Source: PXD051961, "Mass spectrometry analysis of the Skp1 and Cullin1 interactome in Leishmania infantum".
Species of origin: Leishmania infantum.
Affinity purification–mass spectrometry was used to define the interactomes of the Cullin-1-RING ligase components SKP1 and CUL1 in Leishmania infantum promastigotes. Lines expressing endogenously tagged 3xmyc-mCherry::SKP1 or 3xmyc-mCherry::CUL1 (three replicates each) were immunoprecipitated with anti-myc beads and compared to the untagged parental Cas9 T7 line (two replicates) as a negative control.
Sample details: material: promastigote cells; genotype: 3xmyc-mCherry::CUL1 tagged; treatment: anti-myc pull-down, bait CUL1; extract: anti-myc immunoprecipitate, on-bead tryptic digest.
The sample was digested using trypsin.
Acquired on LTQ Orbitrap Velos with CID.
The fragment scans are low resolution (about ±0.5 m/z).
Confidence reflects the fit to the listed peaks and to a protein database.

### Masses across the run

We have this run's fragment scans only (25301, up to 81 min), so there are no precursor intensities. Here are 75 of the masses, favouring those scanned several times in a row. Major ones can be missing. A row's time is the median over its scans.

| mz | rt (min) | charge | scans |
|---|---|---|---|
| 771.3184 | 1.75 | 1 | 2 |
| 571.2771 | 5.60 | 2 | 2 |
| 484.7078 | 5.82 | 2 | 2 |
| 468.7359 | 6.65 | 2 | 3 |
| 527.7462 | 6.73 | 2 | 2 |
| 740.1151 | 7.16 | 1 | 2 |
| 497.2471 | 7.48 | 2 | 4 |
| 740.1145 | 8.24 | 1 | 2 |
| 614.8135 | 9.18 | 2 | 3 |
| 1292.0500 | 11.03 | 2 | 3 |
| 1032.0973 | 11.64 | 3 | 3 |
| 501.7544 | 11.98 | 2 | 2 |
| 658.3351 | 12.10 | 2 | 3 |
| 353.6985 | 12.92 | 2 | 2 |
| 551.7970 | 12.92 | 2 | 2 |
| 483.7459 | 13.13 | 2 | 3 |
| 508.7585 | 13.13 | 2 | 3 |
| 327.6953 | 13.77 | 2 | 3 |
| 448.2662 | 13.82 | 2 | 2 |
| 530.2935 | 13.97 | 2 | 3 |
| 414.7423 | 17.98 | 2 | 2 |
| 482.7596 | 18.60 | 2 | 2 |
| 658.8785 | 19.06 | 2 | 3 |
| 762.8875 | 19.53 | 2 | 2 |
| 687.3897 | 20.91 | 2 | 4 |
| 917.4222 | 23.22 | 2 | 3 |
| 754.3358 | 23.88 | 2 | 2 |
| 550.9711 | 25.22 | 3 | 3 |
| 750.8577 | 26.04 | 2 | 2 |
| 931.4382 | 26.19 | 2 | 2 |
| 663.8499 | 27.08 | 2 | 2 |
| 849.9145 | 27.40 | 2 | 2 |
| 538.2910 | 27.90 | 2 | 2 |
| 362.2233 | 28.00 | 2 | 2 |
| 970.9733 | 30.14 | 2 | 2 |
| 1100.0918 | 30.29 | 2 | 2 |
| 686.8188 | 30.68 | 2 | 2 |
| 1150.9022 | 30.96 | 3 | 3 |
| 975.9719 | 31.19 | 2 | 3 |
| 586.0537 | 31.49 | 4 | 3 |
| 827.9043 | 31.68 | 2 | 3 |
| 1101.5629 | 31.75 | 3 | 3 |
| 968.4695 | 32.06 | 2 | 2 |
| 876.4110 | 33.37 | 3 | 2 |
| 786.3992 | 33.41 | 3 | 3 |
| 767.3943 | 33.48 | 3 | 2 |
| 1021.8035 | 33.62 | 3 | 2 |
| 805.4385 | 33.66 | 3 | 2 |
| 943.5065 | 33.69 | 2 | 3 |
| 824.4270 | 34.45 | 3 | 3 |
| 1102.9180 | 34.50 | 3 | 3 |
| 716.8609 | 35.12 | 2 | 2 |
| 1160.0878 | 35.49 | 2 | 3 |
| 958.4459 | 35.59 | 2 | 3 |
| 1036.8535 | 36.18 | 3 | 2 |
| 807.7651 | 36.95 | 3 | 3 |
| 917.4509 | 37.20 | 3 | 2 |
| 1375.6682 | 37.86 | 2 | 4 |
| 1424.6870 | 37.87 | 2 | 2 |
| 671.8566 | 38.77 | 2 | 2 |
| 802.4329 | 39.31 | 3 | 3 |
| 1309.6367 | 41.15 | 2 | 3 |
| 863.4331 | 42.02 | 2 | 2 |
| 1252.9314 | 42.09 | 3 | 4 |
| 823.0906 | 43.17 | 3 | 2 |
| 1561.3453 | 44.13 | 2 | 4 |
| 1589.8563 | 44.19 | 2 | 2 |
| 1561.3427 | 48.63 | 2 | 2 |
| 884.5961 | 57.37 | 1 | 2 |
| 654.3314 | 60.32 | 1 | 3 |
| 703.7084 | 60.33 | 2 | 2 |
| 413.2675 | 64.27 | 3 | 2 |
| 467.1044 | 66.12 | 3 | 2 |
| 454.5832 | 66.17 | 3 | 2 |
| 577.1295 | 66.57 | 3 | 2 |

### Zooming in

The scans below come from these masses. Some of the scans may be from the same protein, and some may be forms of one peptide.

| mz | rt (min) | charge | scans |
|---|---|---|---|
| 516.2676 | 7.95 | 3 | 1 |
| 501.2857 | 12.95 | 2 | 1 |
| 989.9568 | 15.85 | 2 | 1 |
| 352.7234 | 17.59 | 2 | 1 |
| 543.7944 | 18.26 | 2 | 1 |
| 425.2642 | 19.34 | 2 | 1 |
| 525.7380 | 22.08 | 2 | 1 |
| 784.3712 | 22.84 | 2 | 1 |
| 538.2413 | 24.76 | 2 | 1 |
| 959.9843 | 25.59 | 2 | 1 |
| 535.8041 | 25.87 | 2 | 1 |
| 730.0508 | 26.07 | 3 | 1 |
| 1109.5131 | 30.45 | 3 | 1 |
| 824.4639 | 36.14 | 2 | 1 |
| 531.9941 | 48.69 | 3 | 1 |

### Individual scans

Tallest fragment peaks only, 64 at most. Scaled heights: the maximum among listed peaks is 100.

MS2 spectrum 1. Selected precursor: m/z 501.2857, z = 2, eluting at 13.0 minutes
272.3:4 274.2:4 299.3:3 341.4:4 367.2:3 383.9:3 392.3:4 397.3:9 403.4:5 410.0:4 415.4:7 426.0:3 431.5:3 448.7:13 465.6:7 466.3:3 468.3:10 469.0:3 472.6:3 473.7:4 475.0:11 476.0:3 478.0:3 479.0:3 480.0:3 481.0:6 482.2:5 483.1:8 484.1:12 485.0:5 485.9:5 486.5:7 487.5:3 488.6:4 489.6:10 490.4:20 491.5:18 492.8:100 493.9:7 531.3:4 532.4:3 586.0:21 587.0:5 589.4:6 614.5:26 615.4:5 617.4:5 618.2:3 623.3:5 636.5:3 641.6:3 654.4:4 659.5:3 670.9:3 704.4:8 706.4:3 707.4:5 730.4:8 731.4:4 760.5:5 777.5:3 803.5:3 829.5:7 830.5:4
Candidates, best first:
1) TAVIQNDLK (prob. 95%)
From: Hypothetical_protein_-_conserved (LINF_220018300, A0A6L0XP90)
Fragment ions: 492.8 [p-H2O++]; 730.4 [y(6)]; 829.5 [y(7)]; 617.4 [y(5)]; 731.4 [y(6) iso1]; 830.5 [y(7) iso1]; 272.3 [b(3)]; 367.2 [b(4)-H2O]

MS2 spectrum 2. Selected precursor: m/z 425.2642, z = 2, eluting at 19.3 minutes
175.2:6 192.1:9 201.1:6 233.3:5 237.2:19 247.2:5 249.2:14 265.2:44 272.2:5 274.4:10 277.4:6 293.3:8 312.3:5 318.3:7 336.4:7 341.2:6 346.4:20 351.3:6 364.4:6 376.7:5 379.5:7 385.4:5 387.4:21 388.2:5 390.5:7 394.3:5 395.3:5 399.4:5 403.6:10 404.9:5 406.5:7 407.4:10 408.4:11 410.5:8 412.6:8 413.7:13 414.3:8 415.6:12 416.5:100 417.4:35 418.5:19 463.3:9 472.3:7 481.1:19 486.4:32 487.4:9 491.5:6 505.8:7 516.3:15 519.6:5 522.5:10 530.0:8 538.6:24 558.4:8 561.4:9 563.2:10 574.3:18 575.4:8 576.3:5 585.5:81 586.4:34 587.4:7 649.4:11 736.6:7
Candidates, best first:
1) YTVVLVR (prob. 90%)
From: Hypothetical_protein_-_conserved (LINF_330022000, A0A6L0XZ38)
Fragment ions: 416.5 [p-H2O++]; 585.5 [y(5)]; 265.2 [b(2)]; 586.4 [y(5) iso1]; 486.4 [y(4)]; 387.4 [y(3)]; 237.2 [a(2)]; 274.4 [y(2)]; 487.4 [y(4) iso1]; 463.3 [b(4)]; 293.3 [y(5)++]; 558.4 [b(5)-H2O]; 364.4 [b(3)]; 175.2 [y(1)]; 388.2 [y(3) iso1]; 247.2 [b(2)-H2O]

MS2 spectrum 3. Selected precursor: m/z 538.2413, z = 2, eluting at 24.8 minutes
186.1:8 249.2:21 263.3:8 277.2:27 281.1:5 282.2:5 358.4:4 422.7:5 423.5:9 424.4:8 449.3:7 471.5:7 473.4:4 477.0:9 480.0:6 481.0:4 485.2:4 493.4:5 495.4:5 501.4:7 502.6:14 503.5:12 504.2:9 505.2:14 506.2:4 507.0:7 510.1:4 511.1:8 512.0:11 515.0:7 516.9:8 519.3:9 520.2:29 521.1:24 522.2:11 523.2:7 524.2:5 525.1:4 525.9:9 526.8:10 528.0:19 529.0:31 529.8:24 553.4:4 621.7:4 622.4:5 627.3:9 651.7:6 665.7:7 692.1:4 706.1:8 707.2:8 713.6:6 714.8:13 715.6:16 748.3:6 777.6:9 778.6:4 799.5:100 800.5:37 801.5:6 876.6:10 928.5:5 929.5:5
Candidates, best first:
1) FEGDFDFAK (prob. 95%)
From: Scd6-like_Sm_domain_containing_protein_-_putative (LINF_250010600, A0A6L0XQQ5)
Fragment ions: 799.5 [y(7)]; 800.5 [y(7) iso1]; 529.0 [p-H2O++]; 277.2 [b(2)]; 249.2 [a(2)]; 627.3 [y(5)]; 449.3 [b(4)]; 928.5 [y(8)]

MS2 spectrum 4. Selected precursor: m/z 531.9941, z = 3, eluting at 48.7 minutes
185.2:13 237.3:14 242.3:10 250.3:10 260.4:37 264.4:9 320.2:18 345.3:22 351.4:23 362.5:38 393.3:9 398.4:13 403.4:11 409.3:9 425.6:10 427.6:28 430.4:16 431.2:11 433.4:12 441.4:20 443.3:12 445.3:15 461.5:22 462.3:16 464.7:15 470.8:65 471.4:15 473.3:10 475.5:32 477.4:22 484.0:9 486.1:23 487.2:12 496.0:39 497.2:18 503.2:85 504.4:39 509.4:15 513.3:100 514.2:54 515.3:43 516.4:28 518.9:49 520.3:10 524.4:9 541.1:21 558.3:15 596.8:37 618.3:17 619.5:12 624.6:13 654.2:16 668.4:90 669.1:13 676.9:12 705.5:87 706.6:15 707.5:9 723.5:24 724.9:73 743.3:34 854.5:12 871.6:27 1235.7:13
Candidates, best first:
1) IAPQTLVEAIQAVLK (prob. 99%)
From: 60S_ribosomal_protein_L10a_-_putative (LINF_180011500, A0A6L0XAA5)
Fragment ions: 705.5 [y(13)++]; 724.9 [b(14)++]; 518.9 [b(10)++]; 362.5 [b(7)++]; 260.4 [y(2)]; 871.6 [y(8)]; 723.5 [b(7)]; 486.1 [y(9)++]; 618.3 [b(12)++]; 430.4 [y(4)]; 558.3 [y(5)]; 624.6 [b(6)]; 1235.7 [b(12)]; 185.2 [b(2)]; 242.3 [y(2)-H2O]; 393.3 [b(4)-NH3]

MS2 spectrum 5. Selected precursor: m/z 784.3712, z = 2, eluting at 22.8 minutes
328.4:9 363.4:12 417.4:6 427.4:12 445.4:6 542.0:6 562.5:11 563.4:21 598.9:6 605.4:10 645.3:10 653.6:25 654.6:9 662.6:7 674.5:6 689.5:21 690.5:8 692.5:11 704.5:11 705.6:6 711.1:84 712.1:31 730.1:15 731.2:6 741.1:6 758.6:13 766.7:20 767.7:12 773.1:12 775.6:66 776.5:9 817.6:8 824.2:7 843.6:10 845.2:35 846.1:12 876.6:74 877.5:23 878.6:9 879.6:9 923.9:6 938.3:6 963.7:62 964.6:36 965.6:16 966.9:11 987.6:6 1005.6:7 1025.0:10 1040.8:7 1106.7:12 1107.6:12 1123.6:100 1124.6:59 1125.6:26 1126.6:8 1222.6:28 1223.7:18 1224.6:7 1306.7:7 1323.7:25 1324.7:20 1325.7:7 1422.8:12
Candidates, best first:
1) FPTVC(cam)SPSESLTDK (prob. 99%)
From: 60S_ribosomal_protein_L10a_-_putative (LINF_180011500, A0A6L0XAA5)
Fragment ions: 1123.6 [y(10)]; 711.1 [y(13)++]; 876.6 [y(8)]; 775.6 [p-H2O++]; 963.7 [y(9)]; 1124.6 [y(10) iso1]; 964.6 [y(9) iso1]; 1222.6 [y(11)]; 1323.7 [y(12)]; 877.5 [y(8) iso1]; 563.4 [y(5)]; 1324.7 [y(12) iso1]; 1223.7 [y(11) iso1]; 427.4 [b(4)-H2O]; 363.4 [y(3)]; 692.5 [y(6) or b(6)]; 562.5 [y(10)++]; 605.4 [b(5)]; 328.4 [b(3)-H2O]; 662.6 [y(12)++]; 1005.6 [b(9)]; 445.4 [b(4)]; 417.4 [a(4)]; 987.6 [b(9)-H2O]

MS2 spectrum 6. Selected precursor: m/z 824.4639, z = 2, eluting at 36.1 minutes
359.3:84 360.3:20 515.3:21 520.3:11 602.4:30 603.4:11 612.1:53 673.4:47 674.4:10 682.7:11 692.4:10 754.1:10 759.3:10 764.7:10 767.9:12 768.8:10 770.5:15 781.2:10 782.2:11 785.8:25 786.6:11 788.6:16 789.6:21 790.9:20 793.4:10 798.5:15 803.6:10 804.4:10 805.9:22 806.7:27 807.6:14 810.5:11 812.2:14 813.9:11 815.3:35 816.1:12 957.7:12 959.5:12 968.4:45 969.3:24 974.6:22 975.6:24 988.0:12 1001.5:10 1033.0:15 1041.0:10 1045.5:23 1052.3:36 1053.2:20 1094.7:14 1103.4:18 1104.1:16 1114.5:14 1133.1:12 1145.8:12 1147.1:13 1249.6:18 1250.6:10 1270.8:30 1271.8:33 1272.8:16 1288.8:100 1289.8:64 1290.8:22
Candidates, best first:
1) GLIYRASTLASGVPSR (prob. 95%)
Fragment ions: 359.3 [y(3)]; 673.4 [y(7)]; 815.3 [p-H2O++]; 1271.8 [b(13)-H2O]; 602.4 [y(6)]; 975.6 [b(9)]; 1045.5 [y(11)]; 974.6 [y(10)]; 515.3 [y(5)]; 360.3 [y(3) iso1]; 957.7 [b(9)-H2O]; 603.4 [b(5)]; 674.4 [b(6)]

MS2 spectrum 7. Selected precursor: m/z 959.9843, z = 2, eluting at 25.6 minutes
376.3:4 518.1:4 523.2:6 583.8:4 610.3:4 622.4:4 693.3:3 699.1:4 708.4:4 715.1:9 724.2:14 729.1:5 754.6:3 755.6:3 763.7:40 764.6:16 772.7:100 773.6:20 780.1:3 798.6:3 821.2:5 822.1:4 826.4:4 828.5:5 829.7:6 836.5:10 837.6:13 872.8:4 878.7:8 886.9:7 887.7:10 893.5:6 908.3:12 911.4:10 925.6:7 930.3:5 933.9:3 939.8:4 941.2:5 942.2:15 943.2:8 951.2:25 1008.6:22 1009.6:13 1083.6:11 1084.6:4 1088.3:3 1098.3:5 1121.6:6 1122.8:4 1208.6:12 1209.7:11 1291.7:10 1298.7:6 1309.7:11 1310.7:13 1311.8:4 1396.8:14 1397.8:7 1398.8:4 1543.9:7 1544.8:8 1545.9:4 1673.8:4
Candidates, best first:
1) YPDPHTSIGDTIVYNVK (prob. 99%)
From: Putative 40S ribosomal protein S4 (LINJ_13_1130, A4HVQ1)
Fragment ions: 772.7 [y(14)++]; 763.7 [y(14)-H2O++]; 951.2 [p-H2O++]; 1008.6 [y(9)]; 724.2 [y(13)++]; 1396.8 [b(13)]; 1009.6 [y(9) iso1]; 837.6 [b(15)++]; 1208.6 [y(11)]; 1309.7 [y(12)]; 1083.6 [b(10)]; 911.4 [b(8)]; 836.5 [y(7)]; 1291.7 [y(12)-H2O]; 715.1 [y(13)-H2O++]; 878.7 [y(16)++]; 1544.8 [y(14) iso1]; 1543.9 [y(14)]; 1397.8 [b(13) iso1]; 523.2 [y(4)]; 893.5 [b(8)-H2O]; 1121.6 [y(10)]; 1122.8 [y(10) iso1]; 1673.8 [b(15)]; 1084.6 [b(10) iso1]; 376.3 [b(3)]; 610.3 [b(5)]; 622.4 [y(5)]; 693.3 [b(6)-H2O]; 798.6 [b(7)]

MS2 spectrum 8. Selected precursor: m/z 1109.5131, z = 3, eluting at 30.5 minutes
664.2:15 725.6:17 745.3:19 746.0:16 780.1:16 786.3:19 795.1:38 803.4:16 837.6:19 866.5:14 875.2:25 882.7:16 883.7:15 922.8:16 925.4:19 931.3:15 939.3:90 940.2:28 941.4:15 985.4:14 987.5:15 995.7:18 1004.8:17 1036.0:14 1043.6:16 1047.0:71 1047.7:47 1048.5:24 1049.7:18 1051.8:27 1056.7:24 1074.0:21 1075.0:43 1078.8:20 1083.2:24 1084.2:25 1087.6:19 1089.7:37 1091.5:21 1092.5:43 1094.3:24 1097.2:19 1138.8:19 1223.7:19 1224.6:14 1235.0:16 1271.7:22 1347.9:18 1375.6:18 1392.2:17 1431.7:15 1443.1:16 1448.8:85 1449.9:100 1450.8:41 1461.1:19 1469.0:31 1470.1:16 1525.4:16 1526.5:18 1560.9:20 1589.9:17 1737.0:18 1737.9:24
Candidates, best first:
1) ADGLC(cam)IHLN(deam)HTQEVC(cam)QPEGDTNFEGLIEK as its M+1 isotope (prob. 50%)
2) ADGLC(cam)IHLNHTQEVC(cam)QPEGDTN(deam)FEGLIEK as its M+1 isotope (prob. 25%)
3) ADGLC(cam)IHLNHTQEVC(cam)QPEGDTNFEGLIEK as its M+2 isotope (prob. 10%)
4) none of these (prob. 15%)
From: Isopentenyl-diphosphate_delta-isomerase_(Type_II)_-_putative (LINF_350058900, A0A6L0XRF7)
Fragment ions, assuming the first: 939.3 [b(16)++]; 1448.8 [y(13)]; 1047.0 [y(18)++]; 795.1 [b(14)++]; 1469.0 [b(26)++]; 875.2 [b(15)++]; 1223.7 [y(21)++]; 1138.8 [b(20)++]; 1737.0 [y(15)]; 1589.9 [b(14)]; 1043.6 [b(18)-H2O++]; 746.0 [b(13)++]; 1431.7 [y(13)-NH3]; 866.5 [b(15)-H2O++]

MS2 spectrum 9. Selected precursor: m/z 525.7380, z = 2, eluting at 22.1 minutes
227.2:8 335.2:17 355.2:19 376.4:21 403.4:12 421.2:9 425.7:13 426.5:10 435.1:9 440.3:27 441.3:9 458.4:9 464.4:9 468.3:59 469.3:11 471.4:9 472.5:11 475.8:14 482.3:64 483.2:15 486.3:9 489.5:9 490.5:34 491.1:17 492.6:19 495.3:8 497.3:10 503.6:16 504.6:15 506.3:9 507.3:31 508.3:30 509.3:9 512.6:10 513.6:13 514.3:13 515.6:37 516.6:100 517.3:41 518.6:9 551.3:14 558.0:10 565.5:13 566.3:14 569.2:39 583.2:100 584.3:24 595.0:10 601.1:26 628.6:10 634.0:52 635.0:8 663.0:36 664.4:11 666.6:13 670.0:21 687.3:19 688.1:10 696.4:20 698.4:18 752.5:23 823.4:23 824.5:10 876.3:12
Candidates, best first:
1) (pyro)-QAGDITFC(cam)R (prob. 99%)
From: RGG-containing_protein_2_-_putative (LINF_330007800, A0A6L0XML8)
Fragment ions: 516.6 [p-H2O++]; 583.2 [y(4)]; 482.3 [y(3)]; 468.3 [b(5)]; 569.2 [b(6)]; 584.3 [y(4) iso1]; 696.4 [y(5)]; 355.2 [b(4)]; 698.4 [b(7)-H2O]; 335.2 [y(2)]; 483.2 [y(3) iso1]; 551.3 [b(6)-H2O]; 469.3 [b(5) iso1]

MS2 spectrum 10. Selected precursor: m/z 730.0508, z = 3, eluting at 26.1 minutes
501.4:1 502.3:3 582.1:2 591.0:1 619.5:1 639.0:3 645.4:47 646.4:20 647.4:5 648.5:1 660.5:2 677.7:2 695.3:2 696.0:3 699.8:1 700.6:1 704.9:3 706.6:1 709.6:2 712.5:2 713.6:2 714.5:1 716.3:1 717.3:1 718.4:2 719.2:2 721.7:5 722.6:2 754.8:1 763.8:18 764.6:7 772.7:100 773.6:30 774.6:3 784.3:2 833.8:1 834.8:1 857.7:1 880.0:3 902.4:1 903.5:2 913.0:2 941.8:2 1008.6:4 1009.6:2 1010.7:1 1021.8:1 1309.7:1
Compared with scan 7, the neutral mass is about 269.18 Da heavier. Shared peaks include scan 7's y(9) and y(14)++. Shifted by that mass: that scan's b(3) to 645.4 (b(5) here).
Candidates, best first:
1) IRYPDPHTSIGDTIVYNVK (prob. 90%)
From: Putative 40S ribosomal protein S4 (LINJ_13_1130, A4HVQ1)
Fragment ions: 772.7 [y(14)++]; 645.4 [b(5)]; 646.4 [b(5) iso1]; 763.8 [y(14)-H2O++ or y(14)-NH3++]; 1008.6 [y(9)]; 502.3 [a(4)]; 784.3 [b(14)++]; 1009.6 [y(9) iso1]

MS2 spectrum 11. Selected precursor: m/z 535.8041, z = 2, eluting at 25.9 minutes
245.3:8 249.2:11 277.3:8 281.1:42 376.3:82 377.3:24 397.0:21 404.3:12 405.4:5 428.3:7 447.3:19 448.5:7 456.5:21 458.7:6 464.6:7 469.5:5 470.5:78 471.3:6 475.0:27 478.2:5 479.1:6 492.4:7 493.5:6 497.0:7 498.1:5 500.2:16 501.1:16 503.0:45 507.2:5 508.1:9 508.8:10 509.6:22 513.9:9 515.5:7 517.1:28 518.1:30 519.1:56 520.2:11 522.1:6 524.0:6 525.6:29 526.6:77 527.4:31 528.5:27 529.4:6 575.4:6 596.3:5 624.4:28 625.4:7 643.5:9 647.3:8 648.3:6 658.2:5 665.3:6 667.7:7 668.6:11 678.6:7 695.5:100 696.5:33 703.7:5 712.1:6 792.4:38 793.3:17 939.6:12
Candidates, best first:
1) AAERPVAPFL (prob. 99%)
From: Hypothetical_protein_-_conserved (LINF_280014800, A0A6L0XHN7)
Fragment ions: 695.5 [b(7)]; 376.3 [y(3)]; 470.5 [b(9)++]; 526.6 [p-H2O++]; 792.4 [b(8)]; 696.5 [b(7) iso1]; 624.4 [b(6)]; 377.3 [y(3) iso1]; 397.0 [b(8)++]; 447.3 [y(4)]; 793.3 [b(8) iso1]; 939.6 [b(9)]; 643.5 [y(6)]; 448.5 [y(4) iso1]; 428.3 [b(4)]; 507.2 [b(5)-H2O]

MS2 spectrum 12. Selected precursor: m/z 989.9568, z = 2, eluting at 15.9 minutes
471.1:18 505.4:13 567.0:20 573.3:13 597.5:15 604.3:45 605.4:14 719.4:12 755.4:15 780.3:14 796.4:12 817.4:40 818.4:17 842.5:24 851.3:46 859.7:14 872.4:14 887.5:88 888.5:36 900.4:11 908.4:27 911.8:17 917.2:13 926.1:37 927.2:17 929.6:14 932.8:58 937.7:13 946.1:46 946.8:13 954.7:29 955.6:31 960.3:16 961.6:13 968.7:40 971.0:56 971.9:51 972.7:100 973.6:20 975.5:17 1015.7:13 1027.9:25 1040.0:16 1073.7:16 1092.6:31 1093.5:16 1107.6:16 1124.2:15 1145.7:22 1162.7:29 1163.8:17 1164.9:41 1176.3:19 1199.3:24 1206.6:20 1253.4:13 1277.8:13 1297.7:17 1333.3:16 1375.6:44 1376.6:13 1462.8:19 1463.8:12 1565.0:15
Candidates, best first:
1) DYHTGQDFKPADVGATEK (prob. 90%)
From: Scd6-like_Sm_domain_containing_protein_-_putative (LINF_250010600, A0A6L0XQQ5)
Fragment ions: 887.5 [y(9)]; 932.8 [y(17)++]; 851.3 [y(16)++]; 604.3 [y(6)]; 1375.6 [b(12)]; 817.4 [b(7)]; 888.5 [y(9) iso1]; 1092.6 [b(9)]; 1162.7 [y(11)]; 1145.7 [y(11)-NH3]; 1462.8 [y(14)]; 818.4 [b(7) iso1]; 1163.8 [y(11) iso1]; 1093.5 [b(9) iso1]; 605.4 [y(6) iso1]; 1015.7 [y(10)]; 505.4 [y(5)]; 1277.8 [y(12)]; 917.2 [b(17)++]; 1376.6 [b(12) iso1]; 1463.8 [y(14) iso1]; 719.4 [y(7)]

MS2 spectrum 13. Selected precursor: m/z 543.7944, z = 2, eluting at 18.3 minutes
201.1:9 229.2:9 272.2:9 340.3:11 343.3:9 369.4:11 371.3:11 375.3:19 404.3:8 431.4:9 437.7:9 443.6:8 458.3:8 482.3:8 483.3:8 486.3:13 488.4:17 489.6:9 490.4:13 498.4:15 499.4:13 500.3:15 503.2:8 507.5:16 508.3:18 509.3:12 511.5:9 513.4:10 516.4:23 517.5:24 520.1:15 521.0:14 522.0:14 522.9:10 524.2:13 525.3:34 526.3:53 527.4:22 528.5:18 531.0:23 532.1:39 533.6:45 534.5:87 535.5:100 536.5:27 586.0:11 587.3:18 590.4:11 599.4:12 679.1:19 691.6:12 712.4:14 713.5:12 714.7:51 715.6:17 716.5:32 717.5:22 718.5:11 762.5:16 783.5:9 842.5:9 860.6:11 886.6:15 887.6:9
Candidates, best first:
1) AEAVEVLAER (prob. 99%)
From: Hypothetical_protein_-_conserved (LINF_270018600, A0A6L0XHD5)
Fragment ions: 534.5 [p-H2O++]; 716.5 [y(6)]; 375.3 [y(3)]; 508.3 [y(9)++]; 587.3 [y(5)]; 488.4 [y(4)]; 886.6 [y(8)]; 500.3 [b(5)]; 712.4 [b(7)]; 599.4 [b(6)]; 371.3 [b(4)]; 343.3 [a(4)]; 201.1 [b(2)]; 887.6 [y(8) iso1]; 783.5 [b(8)]; 272.2 [b(3)]; 482.3 [b(5)-H2O]

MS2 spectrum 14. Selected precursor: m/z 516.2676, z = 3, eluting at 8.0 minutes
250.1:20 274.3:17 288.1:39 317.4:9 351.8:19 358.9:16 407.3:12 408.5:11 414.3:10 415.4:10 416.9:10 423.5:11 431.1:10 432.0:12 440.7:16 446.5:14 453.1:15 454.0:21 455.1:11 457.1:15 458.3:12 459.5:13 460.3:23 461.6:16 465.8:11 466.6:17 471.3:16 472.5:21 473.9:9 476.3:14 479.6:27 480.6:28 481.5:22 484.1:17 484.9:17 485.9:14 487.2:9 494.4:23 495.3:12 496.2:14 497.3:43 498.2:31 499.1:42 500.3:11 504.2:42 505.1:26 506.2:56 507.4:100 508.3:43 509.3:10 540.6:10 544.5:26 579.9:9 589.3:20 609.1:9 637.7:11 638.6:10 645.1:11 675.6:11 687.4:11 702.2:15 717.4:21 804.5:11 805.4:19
Candidates, best first:
1) KSNAITSQQEADVR (prob. 98%)
From: Orotidine 5'-phosphate decarboxylase (LINF_160010700, A0A6L0X0X4)
Fragment ions: 497.3 [b(5)-NH3]; 544.5 [b(10)++]; 460.3 [y(4)]; 717.4 [y(6)]; 589.3 [y(5)]; 351.8 [b(7)++]; 274.3 [y(2)]; 423.5 [y(7)++]; 579.9 [b(11)++]

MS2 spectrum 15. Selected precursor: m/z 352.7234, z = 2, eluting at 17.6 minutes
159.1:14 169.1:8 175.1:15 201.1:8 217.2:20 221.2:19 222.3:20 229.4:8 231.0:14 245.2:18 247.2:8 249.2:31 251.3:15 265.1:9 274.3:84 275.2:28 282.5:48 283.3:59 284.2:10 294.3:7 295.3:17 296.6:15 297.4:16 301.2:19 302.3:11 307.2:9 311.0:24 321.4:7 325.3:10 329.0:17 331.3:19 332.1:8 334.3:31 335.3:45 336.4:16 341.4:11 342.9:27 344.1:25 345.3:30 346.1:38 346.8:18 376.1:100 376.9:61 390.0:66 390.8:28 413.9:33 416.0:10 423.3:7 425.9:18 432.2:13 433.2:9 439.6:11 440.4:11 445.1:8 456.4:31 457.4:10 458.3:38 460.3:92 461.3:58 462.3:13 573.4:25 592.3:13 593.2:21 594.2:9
Candidates, best first: no reliable match

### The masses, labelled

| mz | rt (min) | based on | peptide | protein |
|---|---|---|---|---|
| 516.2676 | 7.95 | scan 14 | KSNAITSQQEADVR | Orotidine 5'-phosphate decarboxylase (A0A6L0X0X4) |
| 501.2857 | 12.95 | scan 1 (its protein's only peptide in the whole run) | TAVIQNDLK | Hypothetical_protein_-_conserved (A0A6L0XP90) (rests on one peptide) |
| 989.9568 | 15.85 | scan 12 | DYHTGQDFKPADVGATEK | Scd6-like_Sm_domain_containing_protein_-_putative (A0A6L0XQQ5) |
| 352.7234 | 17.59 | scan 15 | unassigned | - |
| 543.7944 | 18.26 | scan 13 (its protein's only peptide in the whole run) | AEAVEVLAER | Hypothetical_protein_-_conserved (A0A6L0XHD5) (rests on one peptide) |
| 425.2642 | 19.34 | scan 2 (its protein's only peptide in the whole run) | YTVVLVR | Hypothetical_protein_-_conserved (A0A6L0XZ38) (rests on one peptide) |
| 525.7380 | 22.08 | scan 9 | (pyro)-QAGDITFC(cam)R | RGG-containing_protein_2_-_putative (A0A6L0XML8) |
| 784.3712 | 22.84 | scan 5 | FPTVC(cam)SPSESLTDK | 60S_ribosomal_protein_L10a_-_putative (A0A6L0XAA5) |
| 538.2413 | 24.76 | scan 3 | FEGDFDFAK | Scd6-like_Sm_domain_containing_protein_-_putative (A0A6L0XQQ5) |
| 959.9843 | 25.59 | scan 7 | YPDPHTSIGDTIVYNVK | Putative 40S ribosomal protein S4 (A4HVQ1) |
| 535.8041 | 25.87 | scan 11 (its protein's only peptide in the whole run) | AAERPVAPFL | Hypothetical_protein_-_conserved (A0A6L0XHN7) (rests on one peptide) |
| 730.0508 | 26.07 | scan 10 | IRYPDPHTSIGDTIVYNVK | Putative 40S ribosomal protein S4 (A4HVQ1) |
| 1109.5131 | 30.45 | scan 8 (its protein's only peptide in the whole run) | ADGLC(cam)IHLN(deam)HTQEVC(cam)QPEGDTNFEGLIEK as its M+1 isotope (uncertain) | Isopentenyl-diphosphate_delta-isomerase_(Type_II)_-_putative (A0A6L0XRF7) (rests on one peptide) |
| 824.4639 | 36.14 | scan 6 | GLIYRASTLASGVPSR | - |
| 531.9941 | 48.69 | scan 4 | IAPQTLVEAIQAVLK | 60S_ribosomal_protein_L10a_-_putative (A0A6L0XAA5) |

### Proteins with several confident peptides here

- Scans 3 and 12: 2 peptides of Scd6-like_Sm_domain_containing_protein_-_putative (LINF_250010600, A0A6L0XQQ5). These scans cover residues 189-215 of its 297 residues.
- Scans 4 and 5: 2 peptides of 60S_ribosomal_protein_L10a_-_putative (LINF_180011500, A0A6L0XAA5). These scans cover residues 4-18 and 131-144 of its 214 residues.
- Scans 7 and 10: 2 peptides of Putative 40S ribosomal protein S4 (LINJ_13_1130, A4HVQ1). These scans cover residues 351-369 of its 480 residues.